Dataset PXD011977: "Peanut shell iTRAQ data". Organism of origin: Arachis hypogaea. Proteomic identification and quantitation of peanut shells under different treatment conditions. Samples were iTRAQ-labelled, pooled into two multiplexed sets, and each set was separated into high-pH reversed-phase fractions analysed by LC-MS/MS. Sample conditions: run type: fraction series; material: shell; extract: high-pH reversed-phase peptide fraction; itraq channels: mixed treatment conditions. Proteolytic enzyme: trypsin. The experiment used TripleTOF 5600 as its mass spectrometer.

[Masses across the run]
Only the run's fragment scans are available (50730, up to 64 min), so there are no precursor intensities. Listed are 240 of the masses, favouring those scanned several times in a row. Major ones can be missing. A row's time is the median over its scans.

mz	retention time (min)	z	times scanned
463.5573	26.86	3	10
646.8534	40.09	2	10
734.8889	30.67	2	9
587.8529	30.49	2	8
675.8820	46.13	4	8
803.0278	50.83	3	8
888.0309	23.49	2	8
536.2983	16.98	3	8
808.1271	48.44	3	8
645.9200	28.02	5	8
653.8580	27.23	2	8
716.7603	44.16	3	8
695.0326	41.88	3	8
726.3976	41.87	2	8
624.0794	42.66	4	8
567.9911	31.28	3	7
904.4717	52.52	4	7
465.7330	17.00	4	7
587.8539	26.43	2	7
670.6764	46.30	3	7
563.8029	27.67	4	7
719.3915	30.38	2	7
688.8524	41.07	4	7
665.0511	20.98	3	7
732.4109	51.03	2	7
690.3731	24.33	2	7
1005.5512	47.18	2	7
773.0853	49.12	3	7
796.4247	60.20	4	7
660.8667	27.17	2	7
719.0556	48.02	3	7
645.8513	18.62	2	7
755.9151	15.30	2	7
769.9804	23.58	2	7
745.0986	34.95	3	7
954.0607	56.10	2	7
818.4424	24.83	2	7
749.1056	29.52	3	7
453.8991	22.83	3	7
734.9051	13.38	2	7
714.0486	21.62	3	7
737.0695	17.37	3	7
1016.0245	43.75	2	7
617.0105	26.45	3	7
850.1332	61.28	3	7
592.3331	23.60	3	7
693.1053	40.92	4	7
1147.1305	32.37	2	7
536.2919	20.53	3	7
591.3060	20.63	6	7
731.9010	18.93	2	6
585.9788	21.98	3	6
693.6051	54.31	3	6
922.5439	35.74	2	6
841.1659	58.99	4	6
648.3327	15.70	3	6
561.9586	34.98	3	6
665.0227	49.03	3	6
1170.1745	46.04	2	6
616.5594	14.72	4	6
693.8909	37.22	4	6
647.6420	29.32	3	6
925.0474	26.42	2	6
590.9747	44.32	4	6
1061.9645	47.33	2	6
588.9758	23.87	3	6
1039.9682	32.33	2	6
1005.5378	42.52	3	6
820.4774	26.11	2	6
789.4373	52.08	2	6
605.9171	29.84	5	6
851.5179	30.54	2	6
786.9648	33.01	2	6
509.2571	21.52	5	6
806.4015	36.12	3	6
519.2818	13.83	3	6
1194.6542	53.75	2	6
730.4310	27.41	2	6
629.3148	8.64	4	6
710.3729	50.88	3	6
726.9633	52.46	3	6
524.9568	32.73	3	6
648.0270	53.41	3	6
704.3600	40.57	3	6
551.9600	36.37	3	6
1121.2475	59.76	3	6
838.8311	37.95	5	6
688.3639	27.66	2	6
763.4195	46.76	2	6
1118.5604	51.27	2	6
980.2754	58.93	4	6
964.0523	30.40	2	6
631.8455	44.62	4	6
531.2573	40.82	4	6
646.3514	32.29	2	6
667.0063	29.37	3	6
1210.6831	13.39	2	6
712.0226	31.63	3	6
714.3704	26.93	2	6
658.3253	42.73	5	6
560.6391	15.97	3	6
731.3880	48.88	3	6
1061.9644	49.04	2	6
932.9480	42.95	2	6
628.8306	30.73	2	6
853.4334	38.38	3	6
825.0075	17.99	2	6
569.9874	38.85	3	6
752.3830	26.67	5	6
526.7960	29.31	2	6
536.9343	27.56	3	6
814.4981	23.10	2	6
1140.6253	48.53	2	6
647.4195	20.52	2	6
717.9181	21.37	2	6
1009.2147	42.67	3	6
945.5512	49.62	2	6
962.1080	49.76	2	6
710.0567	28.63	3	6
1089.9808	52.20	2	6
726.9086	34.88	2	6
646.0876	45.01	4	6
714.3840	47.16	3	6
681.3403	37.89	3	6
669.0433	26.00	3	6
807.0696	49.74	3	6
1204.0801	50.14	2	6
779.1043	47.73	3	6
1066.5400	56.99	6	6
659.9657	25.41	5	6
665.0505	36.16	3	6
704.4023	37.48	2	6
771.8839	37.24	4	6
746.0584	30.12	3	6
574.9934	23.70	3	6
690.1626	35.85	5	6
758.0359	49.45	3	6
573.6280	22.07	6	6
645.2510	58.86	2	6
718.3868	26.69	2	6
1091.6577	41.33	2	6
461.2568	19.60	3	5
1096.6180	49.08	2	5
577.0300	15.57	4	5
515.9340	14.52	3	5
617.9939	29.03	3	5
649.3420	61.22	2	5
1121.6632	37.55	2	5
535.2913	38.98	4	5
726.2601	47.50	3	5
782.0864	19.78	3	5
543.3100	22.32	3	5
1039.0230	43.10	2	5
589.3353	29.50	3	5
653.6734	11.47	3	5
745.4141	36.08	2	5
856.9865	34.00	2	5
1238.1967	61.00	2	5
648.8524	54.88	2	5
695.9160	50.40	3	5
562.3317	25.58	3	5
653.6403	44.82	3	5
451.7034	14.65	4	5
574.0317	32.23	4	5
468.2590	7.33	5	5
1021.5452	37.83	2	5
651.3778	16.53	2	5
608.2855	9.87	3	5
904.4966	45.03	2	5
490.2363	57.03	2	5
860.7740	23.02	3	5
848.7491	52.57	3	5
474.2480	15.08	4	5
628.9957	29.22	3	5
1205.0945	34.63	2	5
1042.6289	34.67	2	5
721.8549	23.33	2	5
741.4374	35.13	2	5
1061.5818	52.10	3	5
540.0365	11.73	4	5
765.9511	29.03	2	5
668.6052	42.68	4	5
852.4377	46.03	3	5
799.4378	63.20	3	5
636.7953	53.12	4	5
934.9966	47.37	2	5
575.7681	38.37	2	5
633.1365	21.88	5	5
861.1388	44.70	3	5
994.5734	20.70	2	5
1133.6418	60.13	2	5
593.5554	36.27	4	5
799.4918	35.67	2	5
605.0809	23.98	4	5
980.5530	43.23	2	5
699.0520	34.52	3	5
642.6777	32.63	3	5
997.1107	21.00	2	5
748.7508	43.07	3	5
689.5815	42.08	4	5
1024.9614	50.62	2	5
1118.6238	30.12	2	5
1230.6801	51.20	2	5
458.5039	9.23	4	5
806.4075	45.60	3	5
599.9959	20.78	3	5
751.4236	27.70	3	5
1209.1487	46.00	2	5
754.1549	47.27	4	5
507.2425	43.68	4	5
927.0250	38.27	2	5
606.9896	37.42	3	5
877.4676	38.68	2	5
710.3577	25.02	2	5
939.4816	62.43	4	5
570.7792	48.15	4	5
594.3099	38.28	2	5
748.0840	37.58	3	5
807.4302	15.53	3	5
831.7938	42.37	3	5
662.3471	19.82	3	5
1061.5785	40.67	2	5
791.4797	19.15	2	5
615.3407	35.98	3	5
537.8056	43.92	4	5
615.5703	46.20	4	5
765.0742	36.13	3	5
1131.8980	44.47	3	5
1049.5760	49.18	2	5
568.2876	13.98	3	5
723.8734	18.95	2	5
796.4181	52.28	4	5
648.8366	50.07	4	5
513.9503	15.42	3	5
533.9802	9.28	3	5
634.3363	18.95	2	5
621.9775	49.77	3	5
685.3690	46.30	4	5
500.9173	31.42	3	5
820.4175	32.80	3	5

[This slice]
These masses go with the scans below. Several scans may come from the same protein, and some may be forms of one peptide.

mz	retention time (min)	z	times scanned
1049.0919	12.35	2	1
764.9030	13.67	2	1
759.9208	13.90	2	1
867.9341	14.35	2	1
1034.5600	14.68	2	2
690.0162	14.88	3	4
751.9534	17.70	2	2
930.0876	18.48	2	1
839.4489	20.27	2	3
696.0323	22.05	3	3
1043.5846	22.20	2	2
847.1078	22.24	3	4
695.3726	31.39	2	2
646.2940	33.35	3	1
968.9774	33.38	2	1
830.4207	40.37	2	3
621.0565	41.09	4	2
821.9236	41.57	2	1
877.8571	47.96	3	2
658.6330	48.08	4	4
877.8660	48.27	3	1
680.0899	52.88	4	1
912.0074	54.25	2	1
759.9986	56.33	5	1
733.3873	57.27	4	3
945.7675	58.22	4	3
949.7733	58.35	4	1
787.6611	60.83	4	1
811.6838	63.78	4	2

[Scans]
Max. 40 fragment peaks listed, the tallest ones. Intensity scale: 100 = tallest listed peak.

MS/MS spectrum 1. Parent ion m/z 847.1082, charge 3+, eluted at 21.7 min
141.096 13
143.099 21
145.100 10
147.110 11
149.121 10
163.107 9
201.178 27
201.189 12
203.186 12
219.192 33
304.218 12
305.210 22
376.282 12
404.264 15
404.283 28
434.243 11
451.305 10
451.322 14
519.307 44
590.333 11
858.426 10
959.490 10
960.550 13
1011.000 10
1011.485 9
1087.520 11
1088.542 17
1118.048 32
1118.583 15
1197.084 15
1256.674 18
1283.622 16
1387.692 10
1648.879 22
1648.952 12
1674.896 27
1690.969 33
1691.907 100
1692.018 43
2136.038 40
Best candidate: (itraq8)-VN(deam)NTTGYIDYDRLEEK(itraq8)
ID confidence: tentative, 40%
Peaks accounted for: 305.210 = whole tag | 376.282 = a(1) | 404.283 = b(1) | 451.322 = y(1) | 519.307 = b(2) | 1011.000 = y(14)^2 | 1256.674 = y(7) | 1283.622 = b(9) | 2136.038 = y(15)

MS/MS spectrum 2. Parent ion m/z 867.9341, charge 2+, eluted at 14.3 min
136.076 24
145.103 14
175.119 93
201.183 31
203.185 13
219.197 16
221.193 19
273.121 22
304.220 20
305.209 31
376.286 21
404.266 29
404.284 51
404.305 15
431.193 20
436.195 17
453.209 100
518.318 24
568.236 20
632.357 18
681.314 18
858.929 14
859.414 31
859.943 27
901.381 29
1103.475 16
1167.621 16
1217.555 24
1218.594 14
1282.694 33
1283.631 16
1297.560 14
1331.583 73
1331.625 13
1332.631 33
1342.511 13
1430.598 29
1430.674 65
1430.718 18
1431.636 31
Best candidate: (itraq8)-VNNTTGYIDYDR
ID confidence: firm, 99%
Peaks accounted for: 136.076 = Imm-Y | 175.119 = y(1) | 273.121 = y(2)-17 | 376.286 = a(1) | 404.284 = b(1) | 453.209 = y(3) | 518.318 = b(2) | 568.236 = y(4) | 632.357 = b(3) | 681.314 = y(5) | 858.929 = parent-18^2 | 859.414 = parent-17^2 | 1167.621 = b(8) | 1217.555 = y(10) | 1331.583 = y(11)

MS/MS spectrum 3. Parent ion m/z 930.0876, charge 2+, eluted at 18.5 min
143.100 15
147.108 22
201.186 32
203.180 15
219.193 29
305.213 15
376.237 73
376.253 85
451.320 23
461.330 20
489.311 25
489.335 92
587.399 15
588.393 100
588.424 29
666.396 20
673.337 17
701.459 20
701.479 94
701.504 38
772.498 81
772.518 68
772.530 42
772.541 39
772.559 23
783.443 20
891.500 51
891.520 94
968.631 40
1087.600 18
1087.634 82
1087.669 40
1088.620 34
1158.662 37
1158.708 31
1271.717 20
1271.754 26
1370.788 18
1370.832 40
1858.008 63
Best candidate: (itraq8)-AIVLAPVPQSQK(itraq8)
ID confidence: firm, 99%
Peaks accounted for: 305.213 = whole tag | 376.253 = b(1) | 451.320 = y(1) | 461.330 = a(2) | 489.335 = b(2) | 588.393 = b(3) | 666.396 = y(3) | 701.479 = b(4) | 772.518 = b(5) | 891.520 = y(5) | 968.631 = b(7) | 1087.634 = y(7) | 1158.662 = y(8) | 1271.754 = y(9) | 1370.832 = y(10)

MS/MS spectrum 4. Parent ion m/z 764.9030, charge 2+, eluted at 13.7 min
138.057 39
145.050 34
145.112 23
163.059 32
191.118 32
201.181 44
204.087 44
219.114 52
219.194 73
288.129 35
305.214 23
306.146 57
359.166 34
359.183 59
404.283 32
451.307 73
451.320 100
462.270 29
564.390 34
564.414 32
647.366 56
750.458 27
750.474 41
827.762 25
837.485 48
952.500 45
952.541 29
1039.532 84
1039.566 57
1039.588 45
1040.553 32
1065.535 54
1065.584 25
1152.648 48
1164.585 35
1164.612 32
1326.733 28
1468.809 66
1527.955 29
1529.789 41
Best candidate: FASAISDSGEIK(itraq8)
ID confidence: firm, 99%
Peaks accounted for: 191.118 = a(2) | 219.114 = b(2) | 305.214 = whole tag | 306.146 = b(3) | 359.166 = b(4)-18 | 451.320 = y(1) | 564.414 = y(2) | 750.474 = y(4) | 952.541 = y(6) | 1039.566 = y(7) | 1152.648 = y(8)

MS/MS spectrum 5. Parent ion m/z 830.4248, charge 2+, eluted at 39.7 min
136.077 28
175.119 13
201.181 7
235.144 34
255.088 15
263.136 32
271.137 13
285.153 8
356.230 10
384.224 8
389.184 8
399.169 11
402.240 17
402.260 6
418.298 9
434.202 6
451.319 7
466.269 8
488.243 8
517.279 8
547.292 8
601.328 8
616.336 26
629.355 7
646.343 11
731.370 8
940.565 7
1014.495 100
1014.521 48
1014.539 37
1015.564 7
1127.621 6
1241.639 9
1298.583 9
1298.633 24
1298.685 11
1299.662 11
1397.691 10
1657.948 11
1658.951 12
Best candidate: VYVGNLPWDVDNIR
ID confidence: firm, 99%
Peaks accounted for: 136.077 = Imm-Y | 175.119 = y(1) | 235.144 = a(2) | 263.136 = b(2) | 271.137 = int VGN | 285.153 = int GNL | 384.224 = int VGNL | 402.240 = y(3) | 434.202 = int YVGN | 517.279 = y(4) | 616.336 = y(5) | 646.343 = b(6) | 731.370 = y(6) | 1014.495 = y(8) | 1241.639 = y(10) | 1298.633 = y(11) | 1397.691 = y(12)

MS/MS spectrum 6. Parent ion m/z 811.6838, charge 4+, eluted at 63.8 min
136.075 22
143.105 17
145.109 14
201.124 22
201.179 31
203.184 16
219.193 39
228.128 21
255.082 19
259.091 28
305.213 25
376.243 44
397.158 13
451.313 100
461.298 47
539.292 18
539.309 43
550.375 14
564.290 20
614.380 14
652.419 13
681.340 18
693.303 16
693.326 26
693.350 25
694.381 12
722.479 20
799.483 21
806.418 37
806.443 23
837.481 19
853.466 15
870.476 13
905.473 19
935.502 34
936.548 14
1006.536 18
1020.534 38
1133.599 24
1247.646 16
Best candidate: (itraq8)-SGDEIVDINNLEEYISLVVDATVK(itraq8)
ID confidence: good, 90%
Peaks accounted for: 136.075 = Imm-Y | 305.213 = whole tag | 451.313 = y(1) | 564.290 = b(3) | 693.326 = b(4) | 722.479 = y(4) | 806.418 = b(5) | 905.473 = b(6) | 936.548 = y(6) | 1020.534 = b(7) | 1133.599 = b(8) | 1247.646 = b(9)

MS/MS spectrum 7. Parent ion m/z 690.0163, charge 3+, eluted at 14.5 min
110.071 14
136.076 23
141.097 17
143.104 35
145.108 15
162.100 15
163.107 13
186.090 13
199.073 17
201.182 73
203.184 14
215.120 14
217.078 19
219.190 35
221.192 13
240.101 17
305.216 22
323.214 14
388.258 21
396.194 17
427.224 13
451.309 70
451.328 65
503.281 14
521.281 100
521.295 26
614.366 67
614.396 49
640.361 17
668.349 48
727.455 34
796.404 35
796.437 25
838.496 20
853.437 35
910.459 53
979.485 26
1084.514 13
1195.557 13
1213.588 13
Best candidate: (itraq8)-TDFQGGSSEQLYK(itraq8)
ID confidence: firm, 99%
Peaks accounted for: 136.076 = Imm-Y | 451.309 = y(1) | 503.281 = b(2)-18 | 521.281 = b(2) | 614.366 = y(2) | 640.361 = a(3) | 668.349 = b(3) | 727.455 = y(3) | 796.404 = b(4) | 838.496 = y(4)-17 | 853.437 = b(5) | 910.459 = b(6) | 979.485 = b(7)-18 | 1084.514 = b(8) | 1195.557 = b(9)-18

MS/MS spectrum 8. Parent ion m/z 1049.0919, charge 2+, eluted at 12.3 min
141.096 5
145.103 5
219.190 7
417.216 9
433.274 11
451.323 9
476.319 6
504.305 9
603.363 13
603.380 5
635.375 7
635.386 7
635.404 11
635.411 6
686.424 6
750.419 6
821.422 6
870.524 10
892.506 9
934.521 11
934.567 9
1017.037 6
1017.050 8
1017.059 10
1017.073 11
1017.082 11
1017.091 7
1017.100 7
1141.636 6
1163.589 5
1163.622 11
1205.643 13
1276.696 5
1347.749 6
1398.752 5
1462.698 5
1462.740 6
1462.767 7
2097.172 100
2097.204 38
Best candidate: (itraq8)-QAVM(ox)AIGVDEQPSK(itraq8)
ID confidence: firm, 99%
Peaks accounted for: 433.274 = b(1) | 451.323 = y(1) | 476.319 = a(2) | 504.305 = b(2) | 603.380 = b(3) | 635.404 = y(3) | 750.419 = b(4) | 892.506 = y(5) | 934.521 = b(6) | 1017.082 = parent-64^2 | 1163.622 = y(8) | 1205.643 = b(9) | 1276.696 = y(9) | 1347.749 = y(10) | 1398.752 = b(11)-64 | 1462.740 = b(11)

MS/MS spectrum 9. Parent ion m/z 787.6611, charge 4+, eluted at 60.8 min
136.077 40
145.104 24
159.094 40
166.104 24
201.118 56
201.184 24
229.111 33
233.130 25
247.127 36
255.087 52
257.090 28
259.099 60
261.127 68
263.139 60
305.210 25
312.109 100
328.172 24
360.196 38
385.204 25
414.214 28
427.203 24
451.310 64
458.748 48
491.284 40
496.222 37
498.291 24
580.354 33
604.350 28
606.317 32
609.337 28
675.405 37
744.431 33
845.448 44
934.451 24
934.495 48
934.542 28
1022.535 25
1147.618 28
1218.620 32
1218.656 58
Best candidate: (itraq8)-GELASTAVNAPMVPSEVLTELQPYVDL
ID confidence: good, 90%
Peaks accounted for: 136.077 = Imm-Y | 247.127 = y(2) | 305.210 = whole tag | 491.284 = b(2) | 604.350 = b(3) | 606.317 = y(5) | 675.405 = b(4) | 744.431 = b(5)-18 | 845.448 = b(6)-18 | 934.495 = b(7) | 1147.618 = b(9) | 1218.656 = b(10)

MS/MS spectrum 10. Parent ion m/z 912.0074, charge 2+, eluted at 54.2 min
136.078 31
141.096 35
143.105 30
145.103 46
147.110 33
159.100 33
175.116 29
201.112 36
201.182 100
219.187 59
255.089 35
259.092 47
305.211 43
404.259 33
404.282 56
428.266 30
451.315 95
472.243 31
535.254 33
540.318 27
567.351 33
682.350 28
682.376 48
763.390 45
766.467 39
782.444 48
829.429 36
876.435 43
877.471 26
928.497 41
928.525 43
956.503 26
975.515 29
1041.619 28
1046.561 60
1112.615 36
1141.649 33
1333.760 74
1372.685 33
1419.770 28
Best candidate: (itraq8)-VYDFVLAMEK(itraq8)
ID confidence: firm, 99%
Peaks accounted for: 136.078 = Imm-Y | 305.211 = whole tag | 404.282 = b(1) | 451.315 = y(1) | 567.351 = b(2) | 682.376 = b(3) | 782.444 = y(4) | 829.429 = b(4) | 928.497 = b(5) | 1112.615 = b(7) | 1141.649 = y(7) | 1372.685 = b(9) | 1419.770 = y(9)

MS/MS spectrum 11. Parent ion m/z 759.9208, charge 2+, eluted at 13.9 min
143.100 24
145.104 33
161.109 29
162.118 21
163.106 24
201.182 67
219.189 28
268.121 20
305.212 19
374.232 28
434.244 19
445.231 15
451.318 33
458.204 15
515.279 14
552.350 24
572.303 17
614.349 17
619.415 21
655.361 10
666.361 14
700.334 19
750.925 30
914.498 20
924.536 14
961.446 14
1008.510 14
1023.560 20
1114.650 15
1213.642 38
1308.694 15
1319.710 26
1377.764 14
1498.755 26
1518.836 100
Best candidate: unassigned

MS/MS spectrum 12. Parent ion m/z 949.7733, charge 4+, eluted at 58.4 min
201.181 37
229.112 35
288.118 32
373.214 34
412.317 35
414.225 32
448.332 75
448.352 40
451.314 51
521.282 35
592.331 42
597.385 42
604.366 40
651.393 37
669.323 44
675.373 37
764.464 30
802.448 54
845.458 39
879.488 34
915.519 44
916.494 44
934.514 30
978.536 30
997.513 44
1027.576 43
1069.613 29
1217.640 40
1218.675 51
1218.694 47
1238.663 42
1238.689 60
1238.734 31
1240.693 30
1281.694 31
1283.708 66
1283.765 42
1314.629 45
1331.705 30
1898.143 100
Best candidate: (itraq8)-GELASTAVNAPM(ox)VPSEVLTELQPYVDLAEK(itraq8)
ID confidence: tentative, 60%
Peaks accounted for: 451.314 = y(1) | 604.366 = b(3) | 651.393 = y(3) | 675.373 = y(9)-17^2 | 845.458 = b(6)-18 | 916.494 = b(7)-18 | 934.514 = b(7) | 1218.675 = b(10) | 1238.689 = y(8)

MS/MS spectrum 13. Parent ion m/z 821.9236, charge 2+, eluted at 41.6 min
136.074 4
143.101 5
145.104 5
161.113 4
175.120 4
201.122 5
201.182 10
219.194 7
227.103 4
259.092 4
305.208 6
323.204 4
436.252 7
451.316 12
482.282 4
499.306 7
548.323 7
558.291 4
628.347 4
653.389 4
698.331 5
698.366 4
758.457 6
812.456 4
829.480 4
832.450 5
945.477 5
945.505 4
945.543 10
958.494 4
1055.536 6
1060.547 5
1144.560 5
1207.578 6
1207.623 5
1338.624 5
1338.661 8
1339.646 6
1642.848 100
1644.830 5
Best candidate: (itraq8)-MFDLGFEPQVR
ID confidence: good, 90%
Peaks accounted for: 175.120 = y(1) | 436.252 = b(1) | 482.282 = y(4)-17 | 499.306 = y(4) | 628.347 = y(5) | 945.505 = y(8) | 1060.547 = y(9) | 1144.560 = b(7) | 1207.623 = y(10)

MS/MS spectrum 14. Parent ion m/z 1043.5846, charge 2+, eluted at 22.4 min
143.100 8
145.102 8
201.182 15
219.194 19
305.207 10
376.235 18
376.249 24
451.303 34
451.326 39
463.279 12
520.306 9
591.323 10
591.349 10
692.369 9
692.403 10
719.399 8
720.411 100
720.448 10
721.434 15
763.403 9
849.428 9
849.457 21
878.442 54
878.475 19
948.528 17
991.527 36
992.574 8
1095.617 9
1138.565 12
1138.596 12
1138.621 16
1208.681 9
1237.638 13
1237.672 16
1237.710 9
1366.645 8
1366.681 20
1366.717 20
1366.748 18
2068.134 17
Best candidate: (itraq8)-ASGATADLFVEPGDK(itraq8)
ID confidence: firm, 99%
Peaks accounted for: 376.249 = b(1) | 451.326 = y(1) | 463.279 = b(2) | 520.306 = b(3) | 591.349 = b(4) | 720.411 = y(4) | 849.457 = y(5) | 878.442 = b(7) | 948.528 = y(6) | 991.527 = b(8) | 1095.617 = y(7) | 1138.596 = b(9) | 1208.681 = y(8) | 1237.672 = b(10) | 1366.717 = b(11)

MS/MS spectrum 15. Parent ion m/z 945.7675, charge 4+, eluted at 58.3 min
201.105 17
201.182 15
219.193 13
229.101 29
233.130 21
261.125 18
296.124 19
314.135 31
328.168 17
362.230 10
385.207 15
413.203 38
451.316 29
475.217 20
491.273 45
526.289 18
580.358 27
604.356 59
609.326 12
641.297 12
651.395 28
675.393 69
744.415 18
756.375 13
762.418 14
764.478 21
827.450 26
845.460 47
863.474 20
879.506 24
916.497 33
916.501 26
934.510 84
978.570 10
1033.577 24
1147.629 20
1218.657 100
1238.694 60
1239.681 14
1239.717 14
Compared with scan 9, the neutral mass is about 632.43 Da heavier. Recurring here: scan 9's b(2), b(3), b(4), b(7), b(9) and b(10).
Best candidate: (itraq8)-GELASTAVNAPMVPSEVLTELQPYVDLAEK(itraq8)
ID confidence: firm, 99%
Peaks accounted for: 201.105 = int PM-28 | 229.101 = int PM | 233.130 = int PY-28 | 261.125 = int PY | 296.124 = int PSE-18 | 314.135 = int PSE | 328.168 = int PMV | 362.230 = b(1) | 413.203 = int VPSE | 451.316 = y(1) | 475.217 = int PYVD | 491.273 = b(2) | 580.358 = y(2) | 604.356 = b(3) | 641.297 = int PMVPSE | 651.395 = y(3) | 675.393 = b(4) | 744.415 = b(5)-18 | 762.418 = b(5) | 764.478 = y(4) | 845.460 = b(6)-18 | 863.474 = b(6) | 879.506 = y(5) | 916.501 = b(7)-18 | 934.510 = b(7) | 978.570 = y(6) | 1033.577 = b(8) | 1147.629 = b(9) | 1218.657 = b(10) | 1238.694 = y(8)

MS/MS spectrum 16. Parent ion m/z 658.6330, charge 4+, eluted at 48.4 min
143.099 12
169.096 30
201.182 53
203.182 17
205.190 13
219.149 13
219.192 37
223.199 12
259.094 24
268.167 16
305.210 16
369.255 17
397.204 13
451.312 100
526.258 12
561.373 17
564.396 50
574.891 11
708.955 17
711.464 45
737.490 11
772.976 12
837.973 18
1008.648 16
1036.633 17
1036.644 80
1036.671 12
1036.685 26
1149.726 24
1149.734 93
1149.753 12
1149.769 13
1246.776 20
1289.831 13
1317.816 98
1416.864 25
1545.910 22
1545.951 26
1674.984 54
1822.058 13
Best candidate: (itraq8)-K(itraq8)IGEIPAVEEFVFLK(itraq8)
ID confidence: firm, 99%
Peaks accounted for: 169.096 = int PA | 305.210 = whole tag | 369.255 = b(1)^2 | 397.204 = int GEIP | 451.312 = y(1) | 564.396 = y(2) | 708.955 = b(8)^2 | 711.464 = y(3) | 1036.671 = b(4) | 1149.753 = b(5) | 1246.776 = b(6) | 1289.831 = a(7) | 1317.816 = b(7) | 1545.951 = b(9) | 1674.984 = b(10) | 1822.058 = b(11)

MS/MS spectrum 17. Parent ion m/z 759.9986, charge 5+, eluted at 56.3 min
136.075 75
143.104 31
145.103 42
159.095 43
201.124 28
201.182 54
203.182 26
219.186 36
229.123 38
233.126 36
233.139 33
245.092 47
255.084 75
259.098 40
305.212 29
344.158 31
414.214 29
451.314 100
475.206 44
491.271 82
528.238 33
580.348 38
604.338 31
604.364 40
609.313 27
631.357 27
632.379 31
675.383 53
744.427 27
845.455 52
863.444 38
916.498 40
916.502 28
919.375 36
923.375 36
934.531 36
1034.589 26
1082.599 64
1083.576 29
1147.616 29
Relative to scan 15, the neutral mass is about 15.92 Da heavier. Shared peaks include that scan's b(2), b(3), b(4), b(9), y(1) and y(2).
Best candidate: (itraq8)-GELASTAVNAPM(ox)VPSEVLTELQPYVDLAEK(itraq8)
ID confidence: tentative, 60%
Peaks accounted for: 136.075 = Imm-Y | 305.212 = whole tag | 344.158 = int PM(ox)V | 451.314 = y(1) | 491.271 = b(2) | 580.348 = y(2) | 604.364 = b(3) | 675.383 = b(4) | 744.427 = b(5)-18 | 845.455 = b(6)-18 | 916.502 = b(7)-18 | 1147.616 = b(9)

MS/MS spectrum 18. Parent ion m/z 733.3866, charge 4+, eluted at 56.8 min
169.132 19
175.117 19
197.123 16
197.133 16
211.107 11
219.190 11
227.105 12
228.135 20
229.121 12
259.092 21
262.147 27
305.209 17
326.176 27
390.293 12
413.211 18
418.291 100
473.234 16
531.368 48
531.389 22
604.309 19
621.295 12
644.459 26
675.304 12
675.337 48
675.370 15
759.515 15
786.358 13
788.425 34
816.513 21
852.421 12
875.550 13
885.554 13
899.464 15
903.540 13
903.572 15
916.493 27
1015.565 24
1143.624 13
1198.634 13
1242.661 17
Best candidate: (itraq8)-IILDGSPESPVEFVQVQIANVESR
ID confidence: firm, 99%
Peaks accounted for: 175.117 = y(1) | 228.135 = int VQ | 262.147 = y(2) | 418.291 = b(1) | 473.234 = y(4)-17 | 531.389 = b(2) | 604.309 = y(5) | 644.459 = b(3) | 675.337 = y(6) | 788.425 = y(7) | 816.513 = b(5) | 875.550 = a(6) | 899.464 = y(8)-17 | 903.540 = b(6) | 916.493 = y(8) | 1015.565 = y(9) | 1143.624 = y(10) | 1242.661 = y(11)

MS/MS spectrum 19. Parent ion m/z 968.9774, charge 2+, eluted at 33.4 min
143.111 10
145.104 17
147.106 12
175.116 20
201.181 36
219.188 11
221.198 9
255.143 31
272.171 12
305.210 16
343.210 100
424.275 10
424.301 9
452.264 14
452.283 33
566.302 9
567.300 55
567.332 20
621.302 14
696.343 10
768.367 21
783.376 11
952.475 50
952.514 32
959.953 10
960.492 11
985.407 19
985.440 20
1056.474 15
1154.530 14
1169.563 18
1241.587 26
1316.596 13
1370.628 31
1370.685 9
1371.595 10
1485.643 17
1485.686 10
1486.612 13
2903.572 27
Best candidate: (itraq8)-FDESSDALFYDAPR
ID confidence: firm, 99%
Peaks accounted for: 175.116 = y(1) | 255.143 = y(2)-17 | 272.171 = y(2) | 305.210 = whole tag | 343.210 = y(3) | 452.283 = b(1) | 567.300 = b(2) | 621.302 = y(5) | 696.343 = b(3) | 768.367 = y(6) | 783.376 = b(4) | 952.475 = y(8) | 959.953 = parent-18^2 | 985.440 = b(6) | 1056.474 = b(7) | 1154.530 = y(10) | 1169.563 = b(8) | 1241.587 = y(11) | 1370.628 = y(12) | 1485.643 = y(13)

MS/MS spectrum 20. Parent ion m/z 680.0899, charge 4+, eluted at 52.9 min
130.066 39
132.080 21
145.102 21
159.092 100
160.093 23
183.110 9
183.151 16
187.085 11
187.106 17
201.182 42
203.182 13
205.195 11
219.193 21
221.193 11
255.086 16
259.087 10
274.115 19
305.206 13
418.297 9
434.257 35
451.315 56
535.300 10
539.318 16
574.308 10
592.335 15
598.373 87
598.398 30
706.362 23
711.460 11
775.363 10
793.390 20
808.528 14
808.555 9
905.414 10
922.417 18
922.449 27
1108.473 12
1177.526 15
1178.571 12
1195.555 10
Best candidate: (itraq8)-ETGNSEWSWLDVSNPIFK(itraq8)
ID confidence: firm, 99%
Peaks accounted for: 159.092 = Imm-W | 160.093 = Imm-W 13C | 434.257 = b(1) | 451.315 = y(1) | 535.300 = b(2) | 574.308 = b(3)-18 | 592.335 = b(3) | 598.398 = y(2) | 706.362 = b(4) | 711.460 = y(3) | 793.390 = b(5) | 808.528 = y(4) | 905.414 = b(6)-17 | 922.449 = b(6) | 1177.526 = b(8)-18 | 1195.555 = b(8)

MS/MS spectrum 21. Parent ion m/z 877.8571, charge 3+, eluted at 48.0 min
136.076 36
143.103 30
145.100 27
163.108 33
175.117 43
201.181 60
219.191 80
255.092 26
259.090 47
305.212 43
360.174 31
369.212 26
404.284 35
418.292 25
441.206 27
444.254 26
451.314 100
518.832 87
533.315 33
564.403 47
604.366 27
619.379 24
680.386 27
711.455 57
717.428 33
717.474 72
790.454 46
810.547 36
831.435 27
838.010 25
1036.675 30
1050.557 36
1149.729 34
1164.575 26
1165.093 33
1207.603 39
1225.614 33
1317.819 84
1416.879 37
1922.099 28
Same neutral mass as scan 16, in a different charge state and at about the same time. Recurring here: scan 16's b(4), b(5), b(7), y(1) and y(2).
Best candidate: (itraq8)-K(itraq8)IGEIPAVEEFVFLK(itraq8)
ID confidence: good, 95%
Peaks accounted for: 305.212 = whole tag | 451.314 = y(1) | 518.832 = b(4)^2 | 564.403 = y(2) | 810.547 = y(4) | 838.010 = b(10)^2 | 1036.675 = b(4) | 1149.729 = b(5) | 1317.819 = b(7) | 1416.879 = b(8)

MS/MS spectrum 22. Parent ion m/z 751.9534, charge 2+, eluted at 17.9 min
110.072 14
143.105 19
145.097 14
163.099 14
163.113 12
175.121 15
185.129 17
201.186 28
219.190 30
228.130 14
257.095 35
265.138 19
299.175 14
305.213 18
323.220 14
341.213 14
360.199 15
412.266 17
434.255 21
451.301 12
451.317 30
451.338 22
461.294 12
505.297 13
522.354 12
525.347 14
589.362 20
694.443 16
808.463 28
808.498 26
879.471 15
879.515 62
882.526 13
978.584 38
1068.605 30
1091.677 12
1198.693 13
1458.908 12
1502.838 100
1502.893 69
Best candidate: LAVQLVAGGSGVK(itraq8)
ID confidence: firm, 99%
Peaks accounted for: 185.129 = b(2) | 299.175 = int AVQ | 305.213 = whole tag | 451.317 = y(1) | 525.347 = b(5) | 694.443 = y(4) | 808.498 = y(6) | 879.515 = y(7) | 978.584 = y(8) | 1091.677 = y(9)

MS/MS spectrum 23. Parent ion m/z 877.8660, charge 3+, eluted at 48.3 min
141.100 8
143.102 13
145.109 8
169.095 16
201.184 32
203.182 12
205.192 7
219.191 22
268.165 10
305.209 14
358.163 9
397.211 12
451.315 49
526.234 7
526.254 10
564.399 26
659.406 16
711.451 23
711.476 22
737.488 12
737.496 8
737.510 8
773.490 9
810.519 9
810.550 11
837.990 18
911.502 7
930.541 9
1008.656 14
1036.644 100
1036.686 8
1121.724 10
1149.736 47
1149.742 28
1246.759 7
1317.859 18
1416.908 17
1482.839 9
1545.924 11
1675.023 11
Same precursor as scan 21 and at about the same time. The peaks in common include scan 21's b(5), b(8), y(1), y(2) and y(4).
Best candidate: (itraq8)-K(itraq8)IGEIPAVEEFVFLK(itraq8)
ID confidence: firm, 99%
Peaks accounted for: 141.100 = int PA-28 | 169.095 = int PA | 268.165 = int PAV | 305.209 = whole tag | 451.315 = y(1) | 564.399 = y(2) | 711.476 = y(3) | 737.510 = b(1) | 773.490 = b(9)^2 | 810.550 = y(4) | 837.990 = b(10)^2 | 1008.656 = a(4) | 1036.644 = b(4) | 1149.742 = b(5) | 1317.859 = b(7) | 1416.908 = b(8) | 1482.839 = y(10) | 1545.924 = b(9)

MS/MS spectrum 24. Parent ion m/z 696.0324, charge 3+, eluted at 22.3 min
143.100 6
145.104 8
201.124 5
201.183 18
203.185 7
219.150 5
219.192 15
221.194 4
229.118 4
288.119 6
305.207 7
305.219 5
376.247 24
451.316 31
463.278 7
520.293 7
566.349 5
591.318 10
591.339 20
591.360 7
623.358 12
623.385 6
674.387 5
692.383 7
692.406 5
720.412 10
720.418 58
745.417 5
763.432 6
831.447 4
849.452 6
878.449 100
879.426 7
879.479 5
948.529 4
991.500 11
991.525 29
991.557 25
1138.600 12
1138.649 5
The same neutral mass as scan 14, at another charge and at about the same time. Shared peaks include that scan's b(4), b(7), b(8), b(9), y(1), y(4), y(5) and y(6).
Best candidate: (itraq8)-ASGATADLFVEPGDK(itraq8)
ID confidence: firm, 99%
Peaks accounted for: 201.124 = int DL-28 | 229.118 = int DL | 288.119 = int TAD | 376.247 = b(1) | 451.316 = y(1) | 463.278 = b(2) | 520.293 = b(3) | 566.349 = y(2) | 591.339 = b(4) | 623.358 = y(3) | 674.387 = b(5)-18 | 692.383 = b(5) | 720.418 = y(4) | 745.417 = b(6)-18 | 763.432 = b(6) | 831.447 = y(5)-18 | 849.452 = y(5) | 878.449 = b(7) | 948.529 = y(6) | 991.525 = b(8) | 1138.600 = b(9)

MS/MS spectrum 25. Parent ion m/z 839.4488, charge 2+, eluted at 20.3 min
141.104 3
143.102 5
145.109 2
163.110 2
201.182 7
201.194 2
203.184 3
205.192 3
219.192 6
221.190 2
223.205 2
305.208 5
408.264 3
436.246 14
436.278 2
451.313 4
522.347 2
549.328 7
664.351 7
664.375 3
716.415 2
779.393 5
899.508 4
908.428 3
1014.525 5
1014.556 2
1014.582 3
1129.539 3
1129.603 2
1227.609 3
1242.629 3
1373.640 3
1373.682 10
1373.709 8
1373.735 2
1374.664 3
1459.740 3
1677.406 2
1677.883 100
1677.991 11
Best candidate: (itraq8)-MLN(deam)DETFAK(itraq8)
ID confidence: firm, 99%
Peaks accounted for: 305.208 = whole tag | 408.264 = a(1) | 436.246 = b(1) | 451.313 = y(1) | 522.347 = y(2) | 549.328 = b(2) | 664.375 = b(3) | 779.393 = b(4) | 899.508 = y(5) | 908.428 = b(5) | 1014.556 = y(6) | 1129.539 = y(7) | 1227.609 = b(8) | 1242.629 = y(8) | 1677.883 = parent

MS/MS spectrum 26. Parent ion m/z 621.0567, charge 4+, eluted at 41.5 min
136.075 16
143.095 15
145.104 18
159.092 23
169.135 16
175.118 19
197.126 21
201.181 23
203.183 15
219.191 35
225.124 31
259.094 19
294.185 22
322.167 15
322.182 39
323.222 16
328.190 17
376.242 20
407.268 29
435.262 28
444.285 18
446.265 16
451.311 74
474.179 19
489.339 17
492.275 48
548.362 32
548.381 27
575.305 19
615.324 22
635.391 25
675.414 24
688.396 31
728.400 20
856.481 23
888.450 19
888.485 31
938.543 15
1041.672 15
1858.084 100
Best candidate: no reliable match

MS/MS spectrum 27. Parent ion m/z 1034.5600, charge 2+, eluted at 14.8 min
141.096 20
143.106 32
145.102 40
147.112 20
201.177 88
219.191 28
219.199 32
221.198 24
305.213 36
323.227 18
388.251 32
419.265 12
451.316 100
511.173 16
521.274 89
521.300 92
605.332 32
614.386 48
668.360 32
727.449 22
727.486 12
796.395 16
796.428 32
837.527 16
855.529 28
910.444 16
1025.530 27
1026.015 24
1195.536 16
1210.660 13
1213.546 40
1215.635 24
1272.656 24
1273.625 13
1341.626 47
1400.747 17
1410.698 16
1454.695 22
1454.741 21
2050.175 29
The same neutral mass as scan 7, at another charge and at about the same time. Shared peaks include scan 7's b(3), b(6) and y(1).
Best candidate: (itraq8)-TDFQGGSSEQLYK(itraq8)
ID confidence: firm, 99%
Peaks accounted for: 305.213 = whole tag | 451.316 = y(1) | 614.386 = y(2) | 668.360 = b(3) | 796.428 = b(4) | 855.529 = y(4) | 910.444 = b(6) | 1025.530 = parent-18^2 | 1026.015 = parent-17^2 | 1195.536 = b(9)-18 | 1213.546 = b(9) | 1215.635 = y(8) | 1272.656 = y(9) | 1341.626 = b(10) | 1400.747 = y(10) | 1454.695 = b(11)

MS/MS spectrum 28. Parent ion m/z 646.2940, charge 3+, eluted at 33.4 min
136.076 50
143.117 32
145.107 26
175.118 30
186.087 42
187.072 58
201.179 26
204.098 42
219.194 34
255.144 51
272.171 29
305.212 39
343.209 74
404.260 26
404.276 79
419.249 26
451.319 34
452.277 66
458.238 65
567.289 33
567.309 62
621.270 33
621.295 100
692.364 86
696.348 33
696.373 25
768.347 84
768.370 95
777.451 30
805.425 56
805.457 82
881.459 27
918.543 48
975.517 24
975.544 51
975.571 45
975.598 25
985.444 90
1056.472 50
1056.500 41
Same neutral mass as scan 19, at another charge and at about the same time. Shared peaks include that scan's b(3), b(6), b(7), y(1), y(2), y(3), y(5) and y(6).
Best candidate: (itraq8)-FDESSDALFYDAPR
ID confidence: firm, 99%
Peaks accounted for: 136.076 = Imm-Y | 175.118 = y(1) | 187.072 = int DA | 255.144 = y(2)-17 | 272.171 = y(2) | 305.212 = whole tag | 343.209 = y(3) | 452.277 = b(1) | 458.238 = y(4) | 567.309 = b(2) | 621.295 = y(5) | 696.348 = b(3) | 768.370 = y(6) | 881.459 = y(7) | 985.444 = b(6) | 1056.472 = b(7)

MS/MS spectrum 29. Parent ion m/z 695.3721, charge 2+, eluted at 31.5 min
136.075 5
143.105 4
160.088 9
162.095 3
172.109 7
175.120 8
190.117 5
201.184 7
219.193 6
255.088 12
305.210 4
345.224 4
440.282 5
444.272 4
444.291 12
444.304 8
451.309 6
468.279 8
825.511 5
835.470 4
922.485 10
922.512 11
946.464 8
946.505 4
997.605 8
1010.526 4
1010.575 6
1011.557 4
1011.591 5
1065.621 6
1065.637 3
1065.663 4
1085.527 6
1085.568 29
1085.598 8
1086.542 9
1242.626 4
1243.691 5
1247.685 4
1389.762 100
Best candidate: (itraq8)-YSYLDVIGR
ID confidence: firm, 99%
Peaks accounted for: 136.075 = Imm-Y | 175.120 = y(1) | 345.224 = y(3) | 440.282 = a(1) | 444.291 = y(4) | 468.279 = b(1) | 835.470 = y(7) | 922.512 = y(8) | 946.464 = b(5)

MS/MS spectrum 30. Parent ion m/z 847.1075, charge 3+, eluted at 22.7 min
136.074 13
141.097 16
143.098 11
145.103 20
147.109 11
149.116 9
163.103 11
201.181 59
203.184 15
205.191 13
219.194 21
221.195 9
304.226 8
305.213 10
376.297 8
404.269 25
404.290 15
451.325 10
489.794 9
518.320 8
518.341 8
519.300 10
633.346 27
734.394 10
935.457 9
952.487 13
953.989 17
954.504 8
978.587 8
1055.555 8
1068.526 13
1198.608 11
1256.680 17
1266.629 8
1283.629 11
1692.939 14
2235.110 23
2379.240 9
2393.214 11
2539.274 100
Best candidate: (itraq8)-VNN(deam)TTGYIDYDRLEEK(itraq8)
ID confidence: fair, 70%
Alternatives: (itraq8)-VN(deam)NTTGYIDYDRLEEK(itraq8) - speculative, 10%
The doubt is over which residue is modified.
Peaks accounted for (best match): 136.074 = Imm-Y | 305.213 = whole tag | 451.325 = y(1) | 489.794 = y(5)^2 | 518.320 = b(2) | 633.346 = b(3) | 734.394 = b(4) | 953.989 = y(13)^2 | 978.587 = y(5) | 1068.526 = y(15)^2 | 1256.680 = y(7) | 1266.629 = b(9)-17 | 1283.629 = b(9)

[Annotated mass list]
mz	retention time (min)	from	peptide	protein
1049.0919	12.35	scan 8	(itraq8)-QAVM(ox)AIGVDEQPSK(itraq8)	D-3-phosphoglycerate dehydrogenase (A0A444XV99)
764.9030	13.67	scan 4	FASAISDSGEIK(itraq8)	D-3-phosphoglycerate dehydrogenase (A0A444XV99)
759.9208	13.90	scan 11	not assigned	-
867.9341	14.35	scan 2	(itraq8)-VNNTTGYIDYDR	Serine hydroxymethyltransferase (A0A444ZRW6)
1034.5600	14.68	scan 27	(itraq8)-TDFQGGSSEQLYK(itraq8)	persulfide dioxygenase (A0A445CHM7)
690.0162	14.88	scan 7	(itraq8)-TDFQGGSSEQLYK(itraq8)	persulfide dioxygenase (A0A445CHM7)
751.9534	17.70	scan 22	LAVQLVAGGSGVK(itraq8)	D-3-phosphoglycerate dehydrogenase (A0A444XV99)
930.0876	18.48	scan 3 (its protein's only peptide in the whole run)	(itraq8)-AIVLAPVPQSQK(itraq8)	Serine/threonine-protein phosphatase 2A activator (A0A445E5B9) (rests on one peptide)
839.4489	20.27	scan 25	(itraq8)-MLN(deam)DETFAK(itraq8)	D-3-phosphoglycerate dehydrogenase (A0A444XV99)
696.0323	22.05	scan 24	(itraq8)-ASGATADLFVEPGDK(itraq8)	persulfide dioxygenase (A0A445CHM7)
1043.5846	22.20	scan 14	(itraq8)-ASGATADLFVEPGDK(itraq8)	persulfide dioxygenase (A0A445CHM7)
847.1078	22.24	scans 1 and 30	(itraq8)-VNN(deam)TTGYIDYDRLEEK(itraq8) (site uncertain)	Serine hydroxymethyltransferase (A0A444ZRW6)
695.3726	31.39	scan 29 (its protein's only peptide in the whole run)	(itraq8)-YSYLDVIGR	Dolichyl-diphosphooligosaccharide--protein glycosyltransferase subunit 1 (A0A445BCW2) (rests on one peptide)
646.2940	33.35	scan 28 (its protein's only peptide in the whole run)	(itraq8)-FDESSDALFYDAPR	Methyltransferase type 11 domain-containing protein (A0A445D3B2) (rests on one peptide)
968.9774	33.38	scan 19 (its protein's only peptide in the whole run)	(itraq8)-FDESSDALFYDAPR	Methyltransferase type 11 domain-containing protein (A0A445D3B2) (rests on one peptide)
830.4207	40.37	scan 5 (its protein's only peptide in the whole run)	VYVGNLPWDVDNIR	RRM domain-containing protein (A0A445AT93) (rests on one peptide)
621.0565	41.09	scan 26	not assigned	-
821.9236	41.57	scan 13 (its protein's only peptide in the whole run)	(itraq8)-MFDLGFEPQVR	RNA helicase (A0A445CMR5) (rests on one peptide)
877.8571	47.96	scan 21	(itraq8)-K(itraq8)IGEIPAVEEFVFLK(itraq8)	D-3-phosphoglycerate dehydrogenase (A0A444XV99)
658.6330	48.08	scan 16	(itraq8)-K(itraq8)IGEIPAVEEFVFLK(itraq8)	D-3-phosphoglycerate dehydrogenase (A0A444XV99)
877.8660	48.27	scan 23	(itraq8)-K(itraq8)IGEIPAVEEFVFLK(itraq8)	D-3-phosphoglycerate dehydrogenase (A0A444XV99)
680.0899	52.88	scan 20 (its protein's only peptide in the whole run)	(itraq8)-ETGNSEWSWLDVSNPIFK(itraq8)	acylaminoacyl-peptidase (A0A445AJ02) (rests on one peptide)
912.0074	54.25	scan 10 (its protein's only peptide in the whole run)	(itraq8)-VYDFVLAMEK(itraq8)	Glutathione S-transferase (A0A445CHE3) (rests on one peptide)
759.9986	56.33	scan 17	(itraq8)-GELASTAVNAPM(ox)VPSEVLTELQPYVDLAEK(itraq8) (uncertain)	D-3-phosphoglycerate dehydrogenase (A0A444XV99), if the peptide is right
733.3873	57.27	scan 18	(itraq8)-IILDGSPESPVEFVQVQIANVESR	D-3-phosphoglycerate dehydrogenase (A0A444XV99)
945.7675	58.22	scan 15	(itraq8)-GELASTAVNAPMVPSEVLTELQPYVDLAEK(itraq8)	D-3-phosphoglycerate dehydrogenase (A0A444XV99)
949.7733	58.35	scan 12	(itraq8)-GELASTAVNAPM(ox)VPSEVLTELQPYVDLAEK(itraq8) (uncertain)	D-3-phosphoglycerate dehydrogenase (A0A444XV99), if the peptide is right
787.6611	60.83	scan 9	(itraq8)-GELASTAVNAPMVPSEVLTELQPYVDL	D-3-phosphoglycerate dehydrogenase (A0A444XV99)
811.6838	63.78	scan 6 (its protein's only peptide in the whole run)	(itraq8)-SGDEIVDINNLEEYISLVVDATVK(itraq8)	HECT-type E3 ubiquitin transferase (A0A445E3E8) (rests on one peptide)

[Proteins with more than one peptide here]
- Scans 2 and 30: 2 peptides of Serine hydroxymethyltransferase (Ahy_B03g061764, A0A444ZRW6). These scans cover residues 161-176 of its 474 residues. Scan 1 may belong here too.
- Scans 4, 8, 9, 15, 16, 18, 21, 22, 23 and 25: 8 peptides of D-3-phosphoglycerate dehydrogenase (Ahy_B09g099960, A0A444XV99). These scans cover residues 267-275, 361-390, 394-406, 464-499, 566-579 and 584-598 of its 599 residues. Scans 12 and 17 may belong here too.
- Scans 7, 14, 24 and 27: 2 peptides of persulfide dioxygenase (Ahy_A07g037014, A0A445CHM7). These scans cover residues 141-155 and 206-218 of its 312 residues.